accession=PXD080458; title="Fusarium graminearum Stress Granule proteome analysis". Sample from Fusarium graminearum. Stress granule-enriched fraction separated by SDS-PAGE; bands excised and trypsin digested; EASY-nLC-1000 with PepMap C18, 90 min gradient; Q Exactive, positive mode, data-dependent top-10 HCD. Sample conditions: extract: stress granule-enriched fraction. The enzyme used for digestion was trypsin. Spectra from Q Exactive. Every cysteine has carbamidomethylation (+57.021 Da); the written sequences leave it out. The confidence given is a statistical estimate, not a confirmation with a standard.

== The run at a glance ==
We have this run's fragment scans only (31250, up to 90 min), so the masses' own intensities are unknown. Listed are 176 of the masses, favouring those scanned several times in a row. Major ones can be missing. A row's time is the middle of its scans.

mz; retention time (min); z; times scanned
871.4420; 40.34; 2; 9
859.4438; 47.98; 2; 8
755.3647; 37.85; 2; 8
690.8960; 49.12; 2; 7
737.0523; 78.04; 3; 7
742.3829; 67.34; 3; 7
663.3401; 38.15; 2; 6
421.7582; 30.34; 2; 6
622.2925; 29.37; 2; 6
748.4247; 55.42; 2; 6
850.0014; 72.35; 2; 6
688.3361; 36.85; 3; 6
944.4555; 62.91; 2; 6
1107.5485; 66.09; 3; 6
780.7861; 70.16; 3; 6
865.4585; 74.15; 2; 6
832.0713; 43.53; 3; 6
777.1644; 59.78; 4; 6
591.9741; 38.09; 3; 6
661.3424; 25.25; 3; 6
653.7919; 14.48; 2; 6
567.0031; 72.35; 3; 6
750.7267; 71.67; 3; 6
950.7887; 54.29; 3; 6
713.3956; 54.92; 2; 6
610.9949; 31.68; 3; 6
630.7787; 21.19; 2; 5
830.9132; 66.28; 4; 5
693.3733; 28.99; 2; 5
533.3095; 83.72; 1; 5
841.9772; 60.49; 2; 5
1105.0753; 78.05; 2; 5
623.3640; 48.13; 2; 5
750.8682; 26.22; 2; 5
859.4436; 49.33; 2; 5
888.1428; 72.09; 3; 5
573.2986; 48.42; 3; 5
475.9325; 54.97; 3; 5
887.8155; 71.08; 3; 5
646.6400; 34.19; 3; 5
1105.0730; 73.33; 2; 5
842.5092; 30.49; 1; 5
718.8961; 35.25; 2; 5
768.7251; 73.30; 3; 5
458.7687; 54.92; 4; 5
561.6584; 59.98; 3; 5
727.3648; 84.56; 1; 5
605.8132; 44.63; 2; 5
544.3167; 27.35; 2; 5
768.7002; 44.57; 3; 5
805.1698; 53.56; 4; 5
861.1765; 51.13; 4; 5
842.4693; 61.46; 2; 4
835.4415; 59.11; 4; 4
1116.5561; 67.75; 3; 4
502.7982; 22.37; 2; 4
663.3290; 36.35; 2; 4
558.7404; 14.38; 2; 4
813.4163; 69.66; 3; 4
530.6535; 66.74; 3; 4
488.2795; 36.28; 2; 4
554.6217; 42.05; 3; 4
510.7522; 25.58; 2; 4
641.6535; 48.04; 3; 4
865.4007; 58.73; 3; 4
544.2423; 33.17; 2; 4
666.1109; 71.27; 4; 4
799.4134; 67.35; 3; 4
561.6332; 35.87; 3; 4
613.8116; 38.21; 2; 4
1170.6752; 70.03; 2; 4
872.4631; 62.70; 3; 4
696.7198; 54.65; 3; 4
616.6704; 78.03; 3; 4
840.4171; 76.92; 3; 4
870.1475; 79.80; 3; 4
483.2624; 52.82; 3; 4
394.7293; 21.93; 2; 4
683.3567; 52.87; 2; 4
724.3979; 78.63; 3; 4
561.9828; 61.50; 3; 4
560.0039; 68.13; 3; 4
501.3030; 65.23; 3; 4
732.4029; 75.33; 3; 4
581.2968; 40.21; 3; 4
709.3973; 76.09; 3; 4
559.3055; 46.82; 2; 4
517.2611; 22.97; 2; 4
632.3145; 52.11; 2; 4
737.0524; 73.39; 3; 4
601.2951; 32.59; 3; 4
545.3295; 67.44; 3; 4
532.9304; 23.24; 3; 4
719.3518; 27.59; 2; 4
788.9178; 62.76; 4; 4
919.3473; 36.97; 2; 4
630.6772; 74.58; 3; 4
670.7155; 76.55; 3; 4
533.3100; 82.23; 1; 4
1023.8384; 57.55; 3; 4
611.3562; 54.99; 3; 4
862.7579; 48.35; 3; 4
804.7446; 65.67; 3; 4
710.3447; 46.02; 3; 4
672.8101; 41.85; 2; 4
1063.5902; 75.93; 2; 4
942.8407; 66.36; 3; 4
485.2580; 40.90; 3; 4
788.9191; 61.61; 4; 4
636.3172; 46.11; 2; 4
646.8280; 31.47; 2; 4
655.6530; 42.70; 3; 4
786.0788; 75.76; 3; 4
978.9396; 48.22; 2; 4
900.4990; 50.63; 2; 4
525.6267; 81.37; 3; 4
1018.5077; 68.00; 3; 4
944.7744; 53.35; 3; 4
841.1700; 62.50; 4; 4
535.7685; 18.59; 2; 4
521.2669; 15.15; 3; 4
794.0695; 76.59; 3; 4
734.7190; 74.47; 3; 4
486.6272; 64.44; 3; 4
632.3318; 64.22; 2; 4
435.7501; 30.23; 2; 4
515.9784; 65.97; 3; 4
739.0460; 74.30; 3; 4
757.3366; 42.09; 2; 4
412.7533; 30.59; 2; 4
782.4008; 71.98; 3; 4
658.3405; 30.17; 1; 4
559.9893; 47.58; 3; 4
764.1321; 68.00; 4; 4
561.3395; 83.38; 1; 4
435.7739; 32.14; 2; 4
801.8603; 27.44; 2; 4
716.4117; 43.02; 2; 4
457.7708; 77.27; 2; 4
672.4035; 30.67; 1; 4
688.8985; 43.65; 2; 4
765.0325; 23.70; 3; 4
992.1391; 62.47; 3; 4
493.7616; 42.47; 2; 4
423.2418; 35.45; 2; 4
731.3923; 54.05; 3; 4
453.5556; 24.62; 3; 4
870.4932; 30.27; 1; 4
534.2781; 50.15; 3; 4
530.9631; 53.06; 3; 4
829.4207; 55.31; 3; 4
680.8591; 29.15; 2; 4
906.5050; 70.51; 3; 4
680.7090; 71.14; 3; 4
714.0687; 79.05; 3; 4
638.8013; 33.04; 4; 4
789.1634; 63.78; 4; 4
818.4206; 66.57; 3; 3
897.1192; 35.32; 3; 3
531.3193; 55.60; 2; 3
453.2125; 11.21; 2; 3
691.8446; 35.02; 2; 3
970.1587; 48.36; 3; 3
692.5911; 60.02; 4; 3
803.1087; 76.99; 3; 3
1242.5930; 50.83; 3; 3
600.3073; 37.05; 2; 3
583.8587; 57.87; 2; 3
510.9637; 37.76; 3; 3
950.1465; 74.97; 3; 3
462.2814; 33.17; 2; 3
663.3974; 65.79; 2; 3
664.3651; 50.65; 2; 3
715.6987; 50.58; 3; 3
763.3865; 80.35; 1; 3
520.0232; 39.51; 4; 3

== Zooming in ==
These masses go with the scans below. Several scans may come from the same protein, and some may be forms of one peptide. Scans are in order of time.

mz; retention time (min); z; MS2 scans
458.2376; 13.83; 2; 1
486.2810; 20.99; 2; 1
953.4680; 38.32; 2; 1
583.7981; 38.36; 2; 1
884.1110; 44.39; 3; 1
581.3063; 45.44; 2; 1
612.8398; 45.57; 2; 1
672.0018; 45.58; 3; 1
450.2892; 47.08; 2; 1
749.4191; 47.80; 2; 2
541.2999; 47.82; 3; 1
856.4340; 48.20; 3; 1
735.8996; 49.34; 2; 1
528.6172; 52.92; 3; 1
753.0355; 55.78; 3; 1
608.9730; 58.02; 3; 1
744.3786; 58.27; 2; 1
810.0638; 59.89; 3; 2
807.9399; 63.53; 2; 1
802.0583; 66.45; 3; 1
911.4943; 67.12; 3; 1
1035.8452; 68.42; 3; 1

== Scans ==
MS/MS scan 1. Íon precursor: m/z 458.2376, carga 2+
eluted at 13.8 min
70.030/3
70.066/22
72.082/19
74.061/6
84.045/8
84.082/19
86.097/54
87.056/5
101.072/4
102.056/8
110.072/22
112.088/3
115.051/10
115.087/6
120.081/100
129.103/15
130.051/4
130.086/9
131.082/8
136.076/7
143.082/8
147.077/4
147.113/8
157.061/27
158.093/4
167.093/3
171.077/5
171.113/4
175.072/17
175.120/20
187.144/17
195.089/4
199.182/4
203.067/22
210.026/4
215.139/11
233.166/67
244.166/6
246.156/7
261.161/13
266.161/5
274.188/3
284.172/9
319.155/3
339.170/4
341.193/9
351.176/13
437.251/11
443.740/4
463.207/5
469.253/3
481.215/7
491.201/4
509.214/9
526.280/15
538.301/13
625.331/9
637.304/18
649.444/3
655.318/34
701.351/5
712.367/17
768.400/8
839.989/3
Peptide matches:
  FLEGQGHK [very strong, 99%]
Source protein: Coatomer subunit beta' (FUG_LOCUS18582, A0A4U9FE65, Gibberella zeae)
Ions assigned: Imm-F 120.081 | a2 233.166 | Imm-L/I 86.097 | y6 655.318 | Imm-H 110.072 | Imm-K-NH3 84.082 | y6-H2O 637.304 | y1-H2O 129.103 | y5 526.280 | b2 261.161 | y3 341.193 | y1-NH3 130.086 | y2 284.172 | y7 768.400 | Imm-E 102.056 | Imm-E-H2O 84.045 | y1 147.113 | y2-H2O 266.161 | internal GH 195.089 | Imm-Q 101.072 | y6-H2O(2+) 319.155 | y4 469.253 | internal GH-CO 167.093

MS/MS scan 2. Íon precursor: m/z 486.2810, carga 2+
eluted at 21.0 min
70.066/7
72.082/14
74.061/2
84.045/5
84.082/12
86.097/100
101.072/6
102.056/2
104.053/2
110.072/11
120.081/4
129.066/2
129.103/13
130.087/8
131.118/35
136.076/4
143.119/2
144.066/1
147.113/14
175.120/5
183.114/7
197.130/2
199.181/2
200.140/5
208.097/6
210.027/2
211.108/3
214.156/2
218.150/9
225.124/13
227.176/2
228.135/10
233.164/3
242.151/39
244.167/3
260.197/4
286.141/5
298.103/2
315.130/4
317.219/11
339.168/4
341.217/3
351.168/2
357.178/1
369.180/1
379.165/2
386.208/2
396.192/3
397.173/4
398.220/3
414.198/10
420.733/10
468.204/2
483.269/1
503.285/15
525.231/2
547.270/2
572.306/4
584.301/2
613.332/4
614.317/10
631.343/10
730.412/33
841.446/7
Peptide matches:
  LQVQGEVAK [very strong, 99%]
Source protein: Mitochondrial aspartate-glutamate transporter AGC1 (FUG_LOCUS122249, A0A2H3HLX6, Gibberella zeae)
Ions assigned: Imm-L/I 86.097 | b2 242.151 | y7 730.412 | y5 503.285 | y1 147.113 | Imm-V 72.082 | y1-H2O 129.103 | b2-NH3 225.124 | Imm-K-NH3 84.082 | y3 317.219 | y6 631.343 | y6-NH3 614.317 | y8-H2O(2+) 420.733 | internal VQGE 414.198 | internal QV 228.135 | y2 218.150 | y1-NH3 130.087 | y8-NH3 841.446 | Imm-Q 101.072 | Imm-E-H2O 84.045 | y2-H2O 200.140 | internal GEV 286.141 | y6-H2O 613.332 | internal QGE 315.130 | b3 341.217 | a2 214.156 | Imm-E 102.056 | internal GEVA 357.178

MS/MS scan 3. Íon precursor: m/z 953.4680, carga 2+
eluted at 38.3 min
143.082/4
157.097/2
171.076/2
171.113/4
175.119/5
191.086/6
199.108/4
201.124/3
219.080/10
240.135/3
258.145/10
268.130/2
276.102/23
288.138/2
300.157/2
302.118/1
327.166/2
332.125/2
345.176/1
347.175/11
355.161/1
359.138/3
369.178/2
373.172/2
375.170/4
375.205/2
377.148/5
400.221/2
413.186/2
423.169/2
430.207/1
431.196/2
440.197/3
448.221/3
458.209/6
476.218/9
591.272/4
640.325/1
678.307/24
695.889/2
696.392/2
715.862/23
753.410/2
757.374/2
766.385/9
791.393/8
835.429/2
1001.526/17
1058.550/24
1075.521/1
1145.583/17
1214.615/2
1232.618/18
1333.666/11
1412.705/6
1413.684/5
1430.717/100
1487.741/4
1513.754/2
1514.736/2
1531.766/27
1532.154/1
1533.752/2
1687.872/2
Peptide matches:
  SMGVTPTSSGPLISSEAER [very strong, 99%]
Source protein: tRNA-splicing endonuclease subunit Sen34 (FUG_LOCUS72756, A0A4U9EH08, Gibberella zeae)
Ions assigned: y14 1430.717 | y15 1531.766 | y6 678.307 | y10 1058.550 | b3 276.102 | y14(2+) 715.862 | y12 1232.618 | y9 1001.526 | y11 1145.583 | a4 347.175 | y13 1333.666 | internal GVT 258.145 | b2 219.080 | b5 476.218 | y15(2+) 766.385 | y7 791.393 | b5-H2O 458.209 | a2 191.086 | y14-H2O 1412.705 | y14-NH3 1413.684 | y1 175.119 | b4 375.170 | internal TP 199.108 | y5 591.272 | internal TP-CO 171.113 | internal VT 201.124 | internal GVT-H2O 240.135 | a5 448.221 | y15-H2O 1513.754 | internal PTSS 373.172 | y15-H2O(2+) 757.374 | y15-NH3 1514.736 | internal GV 157.097 | y17-H2O(2+) 835.429 | y12-H2O 1214.615 | internal MGV 288.138 | internal TPT 300.157

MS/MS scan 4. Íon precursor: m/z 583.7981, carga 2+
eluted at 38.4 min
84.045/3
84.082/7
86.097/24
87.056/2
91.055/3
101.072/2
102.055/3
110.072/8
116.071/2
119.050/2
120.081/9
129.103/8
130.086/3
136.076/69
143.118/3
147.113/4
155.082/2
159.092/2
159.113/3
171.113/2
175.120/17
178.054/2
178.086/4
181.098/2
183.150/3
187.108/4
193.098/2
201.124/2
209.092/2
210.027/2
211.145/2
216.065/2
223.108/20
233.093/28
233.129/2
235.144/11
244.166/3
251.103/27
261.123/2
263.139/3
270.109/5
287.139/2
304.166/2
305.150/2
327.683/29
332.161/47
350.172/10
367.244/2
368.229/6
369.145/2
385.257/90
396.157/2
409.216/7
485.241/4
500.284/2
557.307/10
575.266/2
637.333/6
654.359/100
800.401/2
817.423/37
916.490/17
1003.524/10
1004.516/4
Peptide matches:
  YSVYPGDPLR [very strong, 99%]
Source protein: tRNA-splicing endonuclease subunit Sen34 (FUG_LOCUS72756, A0A4U9EH08, Gibberella zeae)
Ions assigned: y6 654.359 | y3 385.257 | Imm-Y 136.076 | b3-H2O 332.161 | y7 817.423 | y6(2+) 327.683 | b2-H2O 233.093 | b2 251.103 | Imm-L/I 86.097 | a2 223.108 | y8 916.490 | y1 175.120 | internal VY-CO 235.144 | b3 350.172 | y9 1003.524 | y5 557.307 | y7(2+) 409.216 | y3-NH3 368.229 | y6-NH3 637.333 | internal PGD 270.109 | internal SV 187.108 | internal SV-CO 159.113 | internal VY 263.139 | internal PL-CO 183.150 | y7-NH3 800.401 | internal YP-CO 233.129 | y3-H2O 367.244 | internal YP 261.123 | y4 500.284 | internal PG 155.082 | internal PL 211.145

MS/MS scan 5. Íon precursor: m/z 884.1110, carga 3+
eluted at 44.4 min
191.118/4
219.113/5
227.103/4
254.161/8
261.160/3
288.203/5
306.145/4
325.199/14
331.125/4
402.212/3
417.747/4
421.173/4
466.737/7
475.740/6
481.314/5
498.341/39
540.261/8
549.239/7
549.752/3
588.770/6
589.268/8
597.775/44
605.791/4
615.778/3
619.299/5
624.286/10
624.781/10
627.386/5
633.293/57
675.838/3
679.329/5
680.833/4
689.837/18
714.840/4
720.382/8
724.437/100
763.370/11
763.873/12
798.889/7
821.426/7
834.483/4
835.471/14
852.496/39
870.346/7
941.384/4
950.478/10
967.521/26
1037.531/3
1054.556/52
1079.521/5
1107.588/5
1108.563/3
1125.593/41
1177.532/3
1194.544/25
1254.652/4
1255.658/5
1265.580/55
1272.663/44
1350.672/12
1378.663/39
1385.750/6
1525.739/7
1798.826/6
Peptide matches:
  RPAPPSNTEEDAIFASDQPEPIIR [very strong, 99%]
Source protein: tRNA-splicing endonuclease subunit Sen34 (FUG_LOCUS72756, A0A4U9EH08, Gibberella zeae)
Ions assigned: y6 724.437 | b12(2+) 633.293 | b12 1265.580 | y9 1054.556 | y11 1272.663 | b11(2+) 597.775 | y10 1125.593 | y7 852.496 | b13 1378.663 | y4 498.341 | y8 967.521 | b11 1194.544 | b13(2+) 689.837 | y7-NH3 835.471 | b3 325.199 | a13 1350.672 | b14(2+) M+1 763.873 | b14(2+) 763.370 | b12-NH3(2+) 624.781 | b9 950.478 | b12-H2O(2+) 624.286 | b2 254.161 | b7 720.382 | b11-H2O(2+) M+1 589.268 | b10(2+) 540.261 | b14 1525.739 | b15(2+) 798.889 | b8 821.426 | b9-H2O(2+) 466.737 | y12 1385.750 | b11-H2O(2+) 588.770 | b9(2+) 475.740 | b17 1798.826 | b10 1079.521 | internal FA 219.113 | y4-NH3 481.314 | y2 288.203 | y5 627.386 | y11-H2O M+1 1255.658 | y10-H2O 1107.588 | y11-H2O 1254.652 | internal FA-CO 191.118 | b13-H2O(2+) 680.833 | y7-H2O 834.483 | internal SDQ 331.125 | internal PE 227.103 | y7-H2O(2+) 417.747 | internal FASD 421.173 | internal FAS 306.145 | y10-NH3 1108.563 | y9-NH3 1037.531 | internal IF 261.160 | b8-H2O(2+) 402.212

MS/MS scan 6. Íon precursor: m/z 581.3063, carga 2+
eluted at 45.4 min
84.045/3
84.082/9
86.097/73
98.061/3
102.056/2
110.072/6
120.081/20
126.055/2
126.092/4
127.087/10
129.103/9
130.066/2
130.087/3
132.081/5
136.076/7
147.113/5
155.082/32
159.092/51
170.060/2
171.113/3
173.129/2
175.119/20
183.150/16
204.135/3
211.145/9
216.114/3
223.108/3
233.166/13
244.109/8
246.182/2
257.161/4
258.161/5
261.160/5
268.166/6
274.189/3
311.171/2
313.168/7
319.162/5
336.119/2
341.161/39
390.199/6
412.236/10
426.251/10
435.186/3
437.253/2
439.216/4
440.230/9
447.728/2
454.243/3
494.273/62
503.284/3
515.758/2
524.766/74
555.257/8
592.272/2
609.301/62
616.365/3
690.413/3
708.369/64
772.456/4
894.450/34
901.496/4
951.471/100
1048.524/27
Peptide matches: unknown

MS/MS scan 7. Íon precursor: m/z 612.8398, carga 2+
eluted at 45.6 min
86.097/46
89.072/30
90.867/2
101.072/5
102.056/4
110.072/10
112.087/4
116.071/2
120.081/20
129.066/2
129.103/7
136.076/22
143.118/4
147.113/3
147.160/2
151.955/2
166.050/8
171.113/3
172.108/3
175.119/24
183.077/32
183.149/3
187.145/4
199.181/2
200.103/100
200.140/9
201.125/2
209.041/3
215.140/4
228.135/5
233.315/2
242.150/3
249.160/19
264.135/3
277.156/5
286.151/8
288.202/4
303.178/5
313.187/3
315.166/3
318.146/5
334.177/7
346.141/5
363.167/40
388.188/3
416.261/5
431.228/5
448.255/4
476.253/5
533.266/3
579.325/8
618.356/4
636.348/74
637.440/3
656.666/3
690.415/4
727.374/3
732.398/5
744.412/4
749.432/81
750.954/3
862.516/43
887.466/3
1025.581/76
Peptide matches:
  AQYILGYIQR [very strong, 99%]
Source protein: Coatomer subunit beta' (FUG_LOCUS18582, A0A4U9FE65, Gibberella zeae)
Ions assigned: b2 200.103 | y6 749.432 | y8 1025.581 | y5 636.348 | Imm-L/I 86.097 | y7 862.516 | b3 363.167 | b2-NH3 183.077 | y1 175.119 | Imm-Y 136.076 | internal YI-CO 249.160 | y2-NH3 286.151 | y4 579.325 | internal LGY 334.177 | y3 416.261 | y2 303.178 | b3-NH3 346.141 | Imm-Q 101.072 | b4 476.253 | internal YI 277.156 | Imm-R-NH3 112.087 | a4 448.255 | internal LG-CO 143.118 | a2 172.108 | internal IQ 242.150 | internal LG 171.113

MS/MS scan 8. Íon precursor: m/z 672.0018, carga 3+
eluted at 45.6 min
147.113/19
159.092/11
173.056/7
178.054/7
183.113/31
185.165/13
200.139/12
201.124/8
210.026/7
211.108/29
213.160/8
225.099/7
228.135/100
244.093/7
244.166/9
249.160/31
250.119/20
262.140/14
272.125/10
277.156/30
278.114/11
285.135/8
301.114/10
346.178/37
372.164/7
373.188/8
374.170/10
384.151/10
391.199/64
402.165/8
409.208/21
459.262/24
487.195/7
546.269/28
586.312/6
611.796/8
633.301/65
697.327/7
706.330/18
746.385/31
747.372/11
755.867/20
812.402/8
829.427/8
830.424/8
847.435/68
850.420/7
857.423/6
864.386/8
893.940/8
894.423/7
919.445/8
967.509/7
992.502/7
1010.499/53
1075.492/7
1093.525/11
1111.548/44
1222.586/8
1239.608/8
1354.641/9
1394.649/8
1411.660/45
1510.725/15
Peptide matches:
  LNYLVGDQTYTISHFDK [very strong, 99%]
Source protein: Coatomer subunit beta' (FUG_LOCUS18582, A0A4U9FE65, Gibberella zeae)
Ions assigned: b2 228.135 | y7 847.435 | y5 633.301 | b3 391.199 | y8 1010.499 | y12 1411.660 | y9 1111.548 | internal IS-H2O 183.113 | y6 746.385 | internal YL-CO 249.160 | internal YL 277.156 | b2-NH3 211.108 | y4 546.269 | y3 409.208 | internal NY-CO 250.119 | y13(2+) 755.867 | y1 147.113 | y12(2+) 706.330 | y13 1510.725 | y2 262.140 | internal LV-CO 185.165 | a2 200.139 | internal NY 278.114 | internal VGD 272.125 | b3-NH3 374.170 | internal GDQ 301.114 | y11 1354.641 | internal HF 285.135 | y14(2+) 812.402 | y10-NH3(2+) 611.796 | internal GDQT 402.165 | y10-NH3 1222.586 | b3-H2O 373.188 | internal LV 213.160 | y10 1239.608 | y7-H2O 829.427 | internal IS 201.124 | y15(2+) 893.940 | internal GD 173.056 | internal SH 225.099 | internal DQ 244.093 | y12-H2O(2+) 697.327 | internal SHFD 487.195

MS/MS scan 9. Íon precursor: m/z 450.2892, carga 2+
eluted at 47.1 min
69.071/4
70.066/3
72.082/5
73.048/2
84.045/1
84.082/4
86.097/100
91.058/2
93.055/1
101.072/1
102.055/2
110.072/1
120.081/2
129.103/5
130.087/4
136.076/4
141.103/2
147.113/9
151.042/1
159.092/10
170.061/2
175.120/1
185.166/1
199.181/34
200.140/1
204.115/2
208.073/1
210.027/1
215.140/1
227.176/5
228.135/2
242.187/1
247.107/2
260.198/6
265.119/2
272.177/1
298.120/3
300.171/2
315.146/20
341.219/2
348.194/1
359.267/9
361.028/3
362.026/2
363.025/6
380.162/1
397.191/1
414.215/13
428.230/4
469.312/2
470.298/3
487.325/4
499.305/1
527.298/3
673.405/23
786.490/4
Peptide matches:
  IIWQVIK [very strong, 99%]
Source protein: Isocitrate dehydrogenase [NADP] (FUG_LOCUS34940, A0A4U9EII2, Gibberella zeae)
Ions assigned: Imm-L/I 86.097 | a2 199.181 | y5 673.405 | internal WQ 315.146 | internal WQV 414.215 | Imm-W 159.092 | y3 359.267 | y1 147.113 | y2 260.198 | y1-H2O 129.103 | b2 227.176 | Imm-V 72.082 | y4 487.325 | internal IWQ 428.230 | y6 786.490 | y1-NH3 130.087 | Imm-K-NH3 84.082 | internal IWQV 527.298 | y4-NH3 470.298 | internal QV 228.135 | y4-H2O 469.312 | internal IW 300.171 | internal QVI 341.219 | y2-H2O 242.187 | Imm-Q-NH3 84.045 | Imm-Q 101.072 | internal QV-CO 200.140 | internal IW-CO 272.177

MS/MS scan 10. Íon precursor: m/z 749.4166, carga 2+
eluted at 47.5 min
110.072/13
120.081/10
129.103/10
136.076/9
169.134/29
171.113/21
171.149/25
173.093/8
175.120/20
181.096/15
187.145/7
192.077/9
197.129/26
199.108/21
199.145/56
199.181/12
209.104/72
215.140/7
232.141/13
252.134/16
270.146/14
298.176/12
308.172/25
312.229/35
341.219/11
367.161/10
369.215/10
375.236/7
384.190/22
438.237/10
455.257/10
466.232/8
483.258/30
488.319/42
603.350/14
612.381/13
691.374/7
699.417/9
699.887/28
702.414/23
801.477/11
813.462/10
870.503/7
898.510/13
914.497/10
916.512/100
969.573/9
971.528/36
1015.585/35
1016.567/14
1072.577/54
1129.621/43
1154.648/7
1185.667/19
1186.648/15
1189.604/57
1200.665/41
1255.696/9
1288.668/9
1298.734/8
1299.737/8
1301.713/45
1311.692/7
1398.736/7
Peptide matches: no peptide assigned

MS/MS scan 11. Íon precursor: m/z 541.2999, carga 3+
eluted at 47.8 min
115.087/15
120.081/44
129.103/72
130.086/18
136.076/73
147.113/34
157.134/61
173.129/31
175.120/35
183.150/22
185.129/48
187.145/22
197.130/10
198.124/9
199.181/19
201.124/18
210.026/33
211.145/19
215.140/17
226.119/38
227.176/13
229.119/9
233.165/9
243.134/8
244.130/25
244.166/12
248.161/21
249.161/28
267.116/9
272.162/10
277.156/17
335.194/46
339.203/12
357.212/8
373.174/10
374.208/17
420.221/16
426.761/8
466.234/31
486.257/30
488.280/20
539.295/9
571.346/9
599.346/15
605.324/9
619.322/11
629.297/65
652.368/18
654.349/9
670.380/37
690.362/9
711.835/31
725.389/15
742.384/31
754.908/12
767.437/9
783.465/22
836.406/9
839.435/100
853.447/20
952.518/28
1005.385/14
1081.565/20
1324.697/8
Peptide matches:
  LAIDKELPLYMSTK [very strong, 99%]
Source protein: Isocitrate dehydrogenase [NADP] (FUG_LOCUS34940, A0A4U9EII2, Gibberella zeae)
Ions assigned: y7 839.435 | Imm-Y 136.076 | y1-H2O 129.103 | y5 629.297 | a2 157.134 | b2 185.129 | y3 335.194 | b6 670.380 | y1 147.113 | y4 466.234 | y6 742.384 | internal IDKE 486.257 | y8 952.518 | internal LY-CO 249.161 | internal DK 244.130 | b7 783.465 | internal LP-CO 183.150 | y2 248.161 | y9 1081.565 | internal LP 211.145 | b6-H2O 652.368 | internal ID-CO 201.124 | y1-NH3 130.086 | internal EL-CO 215.140 | internal LY 277.156 | internal PLY 374.208 | y7(2+) 420.221 | y13(2+) 754.908 | internal DKE 373.174 | internal ID 229.119 | internal IDK 357.212 | y11 1324.697 | internal EL 243.134

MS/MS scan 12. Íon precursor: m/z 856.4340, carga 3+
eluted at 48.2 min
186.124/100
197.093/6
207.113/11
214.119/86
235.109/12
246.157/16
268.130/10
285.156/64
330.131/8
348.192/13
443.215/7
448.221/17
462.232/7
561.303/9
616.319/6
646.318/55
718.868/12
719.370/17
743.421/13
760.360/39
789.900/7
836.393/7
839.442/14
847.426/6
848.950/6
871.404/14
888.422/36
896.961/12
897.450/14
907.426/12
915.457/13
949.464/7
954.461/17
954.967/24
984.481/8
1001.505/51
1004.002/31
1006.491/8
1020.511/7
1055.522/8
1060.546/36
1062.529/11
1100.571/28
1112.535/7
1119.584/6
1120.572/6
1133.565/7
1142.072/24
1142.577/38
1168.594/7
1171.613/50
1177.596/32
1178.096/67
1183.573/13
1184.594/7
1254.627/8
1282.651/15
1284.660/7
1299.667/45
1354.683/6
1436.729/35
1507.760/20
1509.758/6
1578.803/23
Peptide matches:
  NVAYLVDDVAAHQAVLQNPSSEAR [very strong, 99%]
Source protein: tRNA-splicing endonuclease subunit Sen34 (FUG_LOCUS72756, A0A4U9EH08, Gibberella zeae)
Ions assigned: a2 186.124 | b2 214.119 | y22(2+) M+1 1178.096 | b3 285.156 | y6 646.318 | y9 1001.505 | y11 1171.613 | y12 1299.667 | y7 760.360 | y21(2+) M+1 1142.577 | y8 888.422 | y13 1436.729 | y22(2+) 1177.596 | y19(2+) 1004.002 | y10 1100.571 | y18(2+) M+1 954.967 | y21(2+) 1142.072 | y15 1578.803 | y14 1507.760 | y18(2+) 954.461 | y13(2+) M+1 719.370 | b4 448.221 | y2 246.157 | y12-NH3 1282.651 | y16(2+) 839.442 | internal AYL 348.192 | y17(2+) 896.961 | internal AY 235.109 | y13(2+) 718.868 | internal AY-CO 207.113 | b3-NH3 268.130 | b5 561.303 | y9-NH3 984.481 | internal VDD 330.131 | y15(2+) 789.900 | y22-H2O(2+) 1168.594 | y4 462.232 | internal LVDD 443.215 | y21-NH3(2+) 1133.565 | b2-NH3 197.093

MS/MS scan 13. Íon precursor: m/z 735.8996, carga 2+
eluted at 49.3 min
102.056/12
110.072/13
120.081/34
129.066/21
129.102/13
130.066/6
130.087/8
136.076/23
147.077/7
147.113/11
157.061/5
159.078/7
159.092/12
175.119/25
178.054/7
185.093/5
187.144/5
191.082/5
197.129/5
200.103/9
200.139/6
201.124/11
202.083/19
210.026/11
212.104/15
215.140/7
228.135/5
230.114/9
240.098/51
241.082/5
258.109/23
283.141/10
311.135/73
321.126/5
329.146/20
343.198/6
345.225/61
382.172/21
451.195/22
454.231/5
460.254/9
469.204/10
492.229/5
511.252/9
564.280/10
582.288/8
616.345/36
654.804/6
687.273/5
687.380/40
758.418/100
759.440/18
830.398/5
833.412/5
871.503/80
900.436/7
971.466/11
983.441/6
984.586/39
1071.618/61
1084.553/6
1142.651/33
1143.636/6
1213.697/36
Peptide matches:
  EQAASLIAAGVDGLR [very strong, 99%]
Source protein: Inosine-5'-monophosphate dehydrogenase (FUG_LOCUS258045, A0A2H3HD58, Gibberella zeae)
Ions assigned: y8 758.418 | y9 871.503 | b3-H2O 311.135 | y3 345.225 | y11 1071.618 | b2-H2O 240.098 | y7 687.380 | y10 984.586 | y13 1213.697 | y6 616.345 | y12 1142.651 | y1 175.119 | b2 258.109 | b4-H2O 382.172 | internal AG 129.066 | b3 329.146 | a1 102.056 | internal SL 201.124 | b5-H2O 469.204 | y4 460.254 | a2 230.114 | internal QA 200.103 | b6-H2O 582.288 | internal AS 159.078 | internal AASL 343.198 | b2-NH3 241.082 | internal AGV 228.135

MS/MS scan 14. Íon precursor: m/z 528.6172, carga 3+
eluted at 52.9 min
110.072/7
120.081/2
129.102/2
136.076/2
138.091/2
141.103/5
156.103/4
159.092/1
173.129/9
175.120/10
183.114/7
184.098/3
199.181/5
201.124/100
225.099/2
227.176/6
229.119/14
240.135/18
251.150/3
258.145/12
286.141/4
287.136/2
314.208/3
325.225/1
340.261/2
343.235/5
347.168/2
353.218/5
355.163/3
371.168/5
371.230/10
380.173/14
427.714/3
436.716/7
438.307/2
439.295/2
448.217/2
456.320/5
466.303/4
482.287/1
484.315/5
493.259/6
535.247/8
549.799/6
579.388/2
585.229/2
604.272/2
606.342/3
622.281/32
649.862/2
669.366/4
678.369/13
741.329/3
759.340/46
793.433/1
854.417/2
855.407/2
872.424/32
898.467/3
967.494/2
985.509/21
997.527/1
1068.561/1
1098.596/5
Peptide matches:
  DLGSLLLLHSSTGDR [very strong, 99%]
Source protein: Coatomer subunit beta' (FUG_LOCUS18582, A0A4U9FE65, Gibberella zeae)
Ions assigned: a2 201.124 | y7 759.340 | y6 622.281 | y8 872.424 | y9 985.509 | y7(2+) 380.173 | b2 229.119 | y13(2+) 678.369 | a3 258.145 | internal LGSL 371.230 | y1 175.120 | y5 535.247 | Imm-H 110.072 | y8(2+) 436.716 | internal LL 227.176 | y10(2+) 549.799 | y9(2+) 493.259 | internal LL-CO 199.181 | y10 1098.596 | y7-H2O(2+) 371.168 | y13-H2O(2+) 669.366 | b3 286.141 | internal SLL 314.208 | internal LH 251.150 | y7-H2O 741.329 | y11(2+) 606.342 | b4-H2O 355.163 | y8-H2O(2+) 427.714 | y4 448.217 | internal HS 225.099 | y12(2+) 649.862 | y8-H2O 854.417 | internal LLL 340.261 | y3 347.168 | y6-H2O 604.272 | y9-H2O 967.494

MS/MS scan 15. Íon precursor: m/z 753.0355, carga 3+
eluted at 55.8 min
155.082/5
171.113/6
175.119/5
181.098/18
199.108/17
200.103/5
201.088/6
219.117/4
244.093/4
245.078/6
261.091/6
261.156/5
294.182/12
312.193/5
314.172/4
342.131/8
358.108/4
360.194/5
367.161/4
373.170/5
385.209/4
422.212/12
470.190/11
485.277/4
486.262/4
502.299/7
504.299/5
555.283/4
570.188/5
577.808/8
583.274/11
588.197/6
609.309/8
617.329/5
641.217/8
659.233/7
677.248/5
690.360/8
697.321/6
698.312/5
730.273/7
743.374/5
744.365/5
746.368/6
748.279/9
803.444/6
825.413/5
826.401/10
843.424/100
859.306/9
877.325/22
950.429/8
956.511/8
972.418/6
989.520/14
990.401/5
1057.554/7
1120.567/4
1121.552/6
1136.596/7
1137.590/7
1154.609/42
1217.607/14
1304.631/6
Peptide matches:
  EDMETAAELLPTIPEDQLNK [very strong, 99%]
Source protein: Coatomer subunit beta' (FUG_LOCUS18582, A0A4U9FE65, Gibberella zeae)
Ions assigned: y7 843.424 | y10 1154.609 | b8 877.325 | internal PT-H2O 181.098 | internal PT 199.108 | internal LPT-H2O 294.182 | y7(2+) 422.212 | internal PEDQL 583.274 | internal PEDQ 470.190 | y7-NH3 826.401 | b7 748.279 | b8-H2O 859.306 | y8 956.511 | internal PED 342.131 | y10(2+) 577.808 | b6-H2O 659.233 | y10-NH3 1137.590 | b7-H2O 730.273 | y10-H2O 1136.596 | y9 1057.554 | y4 502.299 | b2 245.078 | internal ME 261.091 | internal AE 201.088 | y6 746.368 | b5-H2O 588.197 | internal PT-CO 171.113 | internal PEDQLN 697.321 | y5 617.329 | b6 677.248 | b9 990.401 | y2 261.156 | internal ETAA 373.170 | y7-H2O 825.413 | internal LPT 312.193 | internal DQ 244.093 | internal AAEL 385.209 | b3-H2O 358.108 | internal AEL 314.172 | y4-NH3 485.277

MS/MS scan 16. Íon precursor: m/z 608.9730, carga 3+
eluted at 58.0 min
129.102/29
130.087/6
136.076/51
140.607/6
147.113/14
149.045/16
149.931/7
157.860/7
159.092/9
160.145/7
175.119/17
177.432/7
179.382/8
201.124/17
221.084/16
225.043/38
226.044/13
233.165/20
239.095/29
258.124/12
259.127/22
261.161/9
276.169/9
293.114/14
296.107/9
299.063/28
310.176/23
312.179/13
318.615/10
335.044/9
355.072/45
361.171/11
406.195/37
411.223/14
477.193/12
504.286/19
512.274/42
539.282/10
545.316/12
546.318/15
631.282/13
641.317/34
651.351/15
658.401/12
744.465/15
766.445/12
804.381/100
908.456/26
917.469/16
Peptide matches:
  FKDIFQEIYETTYK [very strong, 99%]
Source protein: Isocitrate dehydrogenase [NADP] (FUG_LOCUS34940, A0A4U9EII2, Gibberella zeae)
Ions assigned: y6 804.381 | Imm-Y 136.076 | y4 512.274 | y5 641.317 | y1-H2O 129.102 | b7 908.456 | y2 310.176 | b4 504.286 | y7 917.469 | b5 651.351 | y3 411.223 | y1 147.113 | b2 276.169 | y1-NH3 130.087

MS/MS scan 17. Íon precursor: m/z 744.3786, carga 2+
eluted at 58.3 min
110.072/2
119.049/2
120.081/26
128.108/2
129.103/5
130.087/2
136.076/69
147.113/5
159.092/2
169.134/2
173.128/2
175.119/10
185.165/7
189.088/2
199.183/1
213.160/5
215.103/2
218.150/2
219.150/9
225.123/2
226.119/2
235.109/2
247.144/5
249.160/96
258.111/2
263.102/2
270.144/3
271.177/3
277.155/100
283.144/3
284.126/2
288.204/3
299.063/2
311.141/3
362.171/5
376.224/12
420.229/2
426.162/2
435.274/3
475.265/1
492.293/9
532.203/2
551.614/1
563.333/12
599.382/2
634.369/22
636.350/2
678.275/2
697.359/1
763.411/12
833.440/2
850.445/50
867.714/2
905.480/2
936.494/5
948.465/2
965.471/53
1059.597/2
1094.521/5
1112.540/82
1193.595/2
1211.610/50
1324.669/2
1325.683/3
Peptide matches:
  YLVFDSEAAGFLR [very strong, 99%]
Source protein: tRNA-splicing endonuclease subunit Sen34 (FUG_LOCUS72756, A0A4U9EH08, Gibberella zeae)
Ions assigned: b2 277.155 | a2 249.160 | y10 1112.540 | Imm-Y 136.076 | y9 965.471 | y11 1211.610 | y8 850.445 | Imm-F 120.081 | y6 634.369 | y7 763.411 | y5 563.333 | b3 376.224 | y1 175.119 | internal VF-CO 219.150 | y4 492.293 | internal LV-CO 185.165 | internal VFD 362.171 | internal LV 213.160 | y10-H2O 1094.521 | internal VF 247.144 | y2 288.204 | y2-NH3 271.177 | y3 435.274 | internal FD 263.102 | y11-H2O 1193.595 | internal FD-CO 235.109 | y4-NH3 475.265

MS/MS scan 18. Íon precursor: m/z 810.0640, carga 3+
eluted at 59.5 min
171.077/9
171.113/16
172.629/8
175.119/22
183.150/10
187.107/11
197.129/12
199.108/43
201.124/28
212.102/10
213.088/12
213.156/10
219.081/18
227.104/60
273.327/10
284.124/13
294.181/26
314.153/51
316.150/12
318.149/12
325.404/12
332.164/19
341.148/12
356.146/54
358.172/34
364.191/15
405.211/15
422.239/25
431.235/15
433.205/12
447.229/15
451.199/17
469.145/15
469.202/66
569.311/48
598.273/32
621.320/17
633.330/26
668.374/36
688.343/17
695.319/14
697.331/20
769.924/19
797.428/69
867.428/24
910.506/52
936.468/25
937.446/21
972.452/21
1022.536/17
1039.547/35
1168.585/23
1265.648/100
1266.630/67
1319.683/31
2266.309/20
Peptide matches:
  LSMVYTPEGGQPEEIEVFQFK [very strong, 99%]
Source protein: Isocitrate dehydrogenase [NADP] (FUG_LOCUS34940, A0A4U9EII2, Gibberella zeae)
Ions assigned: y10 1265.648 | y6 797.428 | internal PEGGQ 469.202 | internal PE 227.104 | internal PEE 356.146 | y7 910.506 | b3-H2O 314.153 | y4 569.311 | internal TP 199.108 | y5 668.374 | y8 1039.547 | internal PEEIE 598.273 | b2 201.124 | y2 294.181 | y10(2+) 633.330 | y3 422.239 | y15(2+) 867.428 | y9 1168.585 | b3 332.164 | internal SM 219.081 | y11-H2O(2+) 688.343 | y8-NH3 1022.536 | internal TP-CO 171.113 | y3-NH3 405.211 | b4 431.235 | internal PEG 284.124 | internal PEGG 341.148 | internal SMV 318.149

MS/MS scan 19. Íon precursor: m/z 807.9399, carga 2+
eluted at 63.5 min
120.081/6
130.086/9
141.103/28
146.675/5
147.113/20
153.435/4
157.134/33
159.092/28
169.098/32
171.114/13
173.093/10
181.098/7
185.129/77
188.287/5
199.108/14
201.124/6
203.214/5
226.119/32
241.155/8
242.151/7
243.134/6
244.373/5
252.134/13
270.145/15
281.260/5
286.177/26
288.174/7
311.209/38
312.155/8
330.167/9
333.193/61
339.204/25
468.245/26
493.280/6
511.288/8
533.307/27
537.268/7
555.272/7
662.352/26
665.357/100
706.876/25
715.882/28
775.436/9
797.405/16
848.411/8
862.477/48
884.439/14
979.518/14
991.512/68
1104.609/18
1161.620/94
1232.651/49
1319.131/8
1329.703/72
Peptide matches:
  LATPAGLESLESIWK [very strong, 99%]
Source protein: Mediator of RNA polymerase II transcription subunit 8 (MED8, A0A4U9ENB6, Gibberella zeae)
Ions assigned: y12(2+) 665.357 | y10 1161.620 | b2 185.129 | y12 1329.703 | y8 991.512 | y2 333.193 | y11 1232.651 | y7 862.477 | a2 157.134 | internal PA 169.098 | internal PAG 226.119 | internal PA-CO 141.103 | Imm-W 159.092 | y13(2+) 715.882 | y4 533.307 | y5 662.352 | internal PAGLE 468.245 | b3 286.177 | y13-H2O(2+) 706.876 | internal PAGL 339.204 | y1 147.113 | internal ATP 270.145 | internal TP 199.108 | internal ATP-H2O 252.134 | internal GL 171.114 | internal AT 173.093 | y6 775.436 | y1-NH3 130.086 | internal LES 330.167 | internal LES-H2O 312.155 | b6 511.288 | internal AGL 242.151 | internal TP-H2O 181.098 | internal LE 243.134 | b6-H2O 493.280 | internal SL 201.124

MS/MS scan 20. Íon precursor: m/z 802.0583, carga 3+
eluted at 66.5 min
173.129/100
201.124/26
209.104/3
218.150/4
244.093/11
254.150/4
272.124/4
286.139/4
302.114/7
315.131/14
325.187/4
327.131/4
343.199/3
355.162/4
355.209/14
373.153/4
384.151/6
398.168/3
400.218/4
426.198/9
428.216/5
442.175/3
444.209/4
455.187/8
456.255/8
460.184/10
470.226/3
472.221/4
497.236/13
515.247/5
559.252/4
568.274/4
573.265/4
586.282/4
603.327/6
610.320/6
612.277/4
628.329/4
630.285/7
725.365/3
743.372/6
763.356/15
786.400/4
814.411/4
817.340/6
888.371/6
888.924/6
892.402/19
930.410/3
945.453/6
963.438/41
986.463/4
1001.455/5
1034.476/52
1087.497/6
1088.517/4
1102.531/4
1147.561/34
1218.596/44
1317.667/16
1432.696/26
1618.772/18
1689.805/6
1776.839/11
Peptide matches:
  TVGDAALSAWDVALAAECFTHAK [very strong, 99%]
Source protein: Coatomer subunit beta' (FUG_LOCUS18582, A0A4U9FE65, Gibberella zeae)
Ions assigned: a2 173.129 | y9 1034.476 | y11 1218.596 | y8 963.438 | y10 1147.561 | b2 201.124 | y13 1432.696 | y7 892.402 | y14 1618.772 | y12 1317.667 | y6 763.356 | internal GDAA 315.131 | y3 355.209 | b6-H2O 497.236 | internal GDA 244.093 | y16 1776.839 | internal SAWD 460.184 | b5-H2O 426.198 | y4 456.255 | internal WD 302.114 | y15 1689.805 | y5 603.327 | b11 1087.497 | y16(2+) 888.924 | b7-H2O 610.320 | b6 515.247 | internal AWD 373.153 | internal DVA 286.139 | b7 628.329 | b5 444.209 | y21(2+) 1102.531 | internal VGD 272.124 | b9 786.400 | y2 218.150 | b4-H2O 355.162 | internal AWDV 472.221 | internal AALS 343.199 | internal HA 209.104

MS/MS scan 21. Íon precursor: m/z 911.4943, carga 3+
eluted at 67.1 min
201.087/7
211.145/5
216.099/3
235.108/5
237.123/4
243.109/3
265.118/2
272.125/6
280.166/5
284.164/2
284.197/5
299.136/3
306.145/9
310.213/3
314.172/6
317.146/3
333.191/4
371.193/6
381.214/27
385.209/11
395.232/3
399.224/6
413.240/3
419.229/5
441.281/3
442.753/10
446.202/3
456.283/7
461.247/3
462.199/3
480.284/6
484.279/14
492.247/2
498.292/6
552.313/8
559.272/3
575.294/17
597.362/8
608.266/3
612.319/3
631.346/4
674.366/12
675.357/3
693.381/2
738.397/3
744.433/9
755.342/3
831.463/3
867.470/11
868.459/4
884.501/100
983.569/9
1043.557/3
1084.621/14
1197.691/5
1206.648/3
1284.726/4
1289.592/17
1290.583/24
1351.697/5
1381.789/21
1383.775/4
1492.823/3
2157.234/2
Peptide matches:
  LAEAVLFSQTYQPSLTVPLVNQWK [very strong, 99%]
Source protein: Coatomer subunit beta' (FUG_LOCUS18582, A0A4U9FE65, Gibberella zeae)
Ions assigned: y7 884.501 | y12 1381.789 | y4 575.294 | b5 484.279 | y9 1084.621 | y5 674.366 | y7-NH3 867.470 | b4 385.209 | y7(2+) 442.753 | y8 983.569 | b7 744.433 | b6 597.362 | internal PLVNQ 552.313 | internal AE 201.087 | a5 456.283 | internal PSLT 399.224 | b3 314.172 | internal AEAV 371.193 | internal AEA 272.125 | internal PSLTV 498.292 | internal PL 211.145 | y10 1197.691 | internal FS 235.108 | internal AVL 284.197 | b12 1351.697 | y2 333.191 | internal TY-CO 237.123 | y11 1284.726 | internal PLVNQW 738.397 | y13-NH3 1492.823 | internal SQT 317.146 | internal VPL 310.213 | internal SQ 216.099 | y3 461.247 | internal EAVL 413.240 | b8 831.463 | internal NQ 243.109 | internal SQT-H2O 299.136 | internal TY 265.118

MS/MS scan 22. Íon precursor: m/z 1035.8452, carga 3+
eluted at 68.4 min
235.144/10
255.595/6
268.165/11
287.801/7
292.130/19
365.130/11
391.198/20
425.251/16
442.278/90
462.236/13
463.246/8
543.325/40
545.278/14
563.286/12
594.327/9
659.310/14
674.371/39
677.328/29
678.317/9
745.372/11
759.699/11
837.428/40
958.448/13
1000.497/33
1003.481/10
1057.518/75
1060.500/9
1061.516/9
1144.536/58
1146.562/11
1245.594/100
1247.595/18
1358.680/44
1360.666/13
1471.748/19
Peptide matches:
  VYQATNPTQGPLCGFLLTSGYYMTPGLR [very strong, 99%]
Source protein: tRNA-splicing endonuclease subunit Sen34 (FUG_LOCUS72756, A0A4U9EH08, Gibberella zeae)
Ions assigned: y11 1245.594 | y4 442.278 | y9 1057.518 | y10 1144.536 | y12 1358.680 | y7 837.428 | y5 543.325 | y6 674.371 | y8 1000.497 | b6 677.328 | b3 391.198 | y13 1471.748 | internal YQ 292.130 | y4-NH3 425.251 | b6-H2O 659.310 | b5-H2O 545.278 | b4 462.236 | b5 563.286 | internal GPL 268.165 | internal CGF 365.130 | a2 235.144 | b9 1003.481 | internal PTQGPL 594.327 | b10 1060.500

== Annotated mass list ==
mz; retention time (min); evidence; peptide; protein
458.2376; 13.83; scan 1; FLEGQGHK; Coatomer subunit beta' (A0A4U9FE65)
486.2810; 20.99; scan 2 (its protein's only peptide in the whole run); LQVQGEVAK; Mitochondrial aspartate-glutamate transporter AGC1 (A0A2H3HLX6) (rests on one peptide)
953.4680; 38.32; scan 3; SMGVTPTSSGPLISSEAER; tRNA-splicing endonuclease subunit Sen34 (A0A4U9EH08)
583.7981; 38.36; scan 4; YSVYPGDPLR; tRNA-splicing endonuclease subunit Sen34 (A0A4U9EH08)
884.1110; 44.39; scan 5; RPAPPSNTEEDAIFASDQPEPIIR; tRNA-splicing endonuclease subunit Sen34 (A0A4U9EH08)
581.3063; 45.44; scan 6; unassigned; -
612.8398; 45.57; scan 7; AQYILGYIQR; Coatomer subunit beta' (A0A4U9FE65)
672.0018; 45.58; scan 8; LNYLVGDQTYTISHFDK; Coatomer subunit beta' (A0A4U9FE65)
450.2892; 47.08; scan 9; IIWQVIK; Isocitrate dehydrogenase [NADP] (A0A4U9EII2)
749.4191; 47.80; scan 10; unassigned; -
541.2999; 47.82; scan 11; LAIDKELPLYMSTK; Isocitrate dehydrogenase [NADP] (A0A4U9EII2)
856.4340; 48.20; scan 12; NVAYLVDDVAAHQAVLQNPSSEAR; tRNA-splicing endonuclease subunit Sen34 (A0A4U9EH08)
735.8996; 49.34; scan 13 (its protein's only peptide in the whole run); EQAASLIAAGVDGLR; Inosine-5'-monophosphate dehydrogenase (A0A2H3HD58) (rests on one peptide)
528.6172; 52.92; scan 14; DLGSLLLLHSSTGDR; Coatomer subunit beta' (A0A4U9FE65)
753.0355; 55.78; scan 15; EDMETAAELLPTIPEDQLNK; Coatomer subunit beta' (A0A4U9FE65)
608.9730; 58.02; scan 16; FKDIFQEIYETTYK; Isocitrate dehydrogenase [NADP] (A0A4U9EII2)
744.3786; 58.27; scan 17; YLVFDSEAAGFLR; tRNA-splicing endonuclease subunit Sen34 (A0A4U9EH08)
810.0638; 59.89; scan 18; LSMVYTPEGGQPEEIEVFQFK; Isocitrate dehydrogenase [NADP] (A0A4U9EII2)
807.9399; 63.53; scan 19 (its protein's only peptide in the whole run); LATPAGLESLESIWK; MED8 (rests on one peptide)
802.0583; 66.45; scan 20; TVGDAALSAWDVALAAECFTHAK; Coatomer subunit beta' (A0A4U9FE65)
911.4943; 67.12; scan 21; LAEAVLFSQTYQPSLTVPLVNQWK; Coatomer subunit beta' (A0A4U9FE65)
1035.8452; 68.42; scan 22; VYQATNPTQGPLCGFLLTSGYYMTPGLR; tRNA-splicing endonuclease subunit Sen34 (A0A4U9EH08)

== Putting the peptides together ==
- Scans 1, 7, 8, 14, 15, 20 and 21: 7 peptides of Coatomer subunit beta' (FUG_LOCUS18582, A0A4U9FE65, Gibberella zeae). These scans cover residues 519-545, 577-596, 600-607, 648-685 and 727-750 of its 822 residues.
- Scans 3, 4, 5, 12, 17 and 22: 6 peptides of tRNA-splicing endonuclease subunit Sen34 (FUG_LOCUS72756, A0A4U9EH08, Gibberella zeae). These scans cover residues 18-30, 71-94, 131-154, 162-208 and 213-222 of its 285 residues.
- Scans 9, 11, 16 and 18: 4 peptides of Isocitrate dehydrogenase [NADP] (FUG_LOCUS34940, A0A4U9EII2, Gibberella zeae). These scans cover residues 74-80, 205-225, 251-264 and 275-288 of its 463 residues.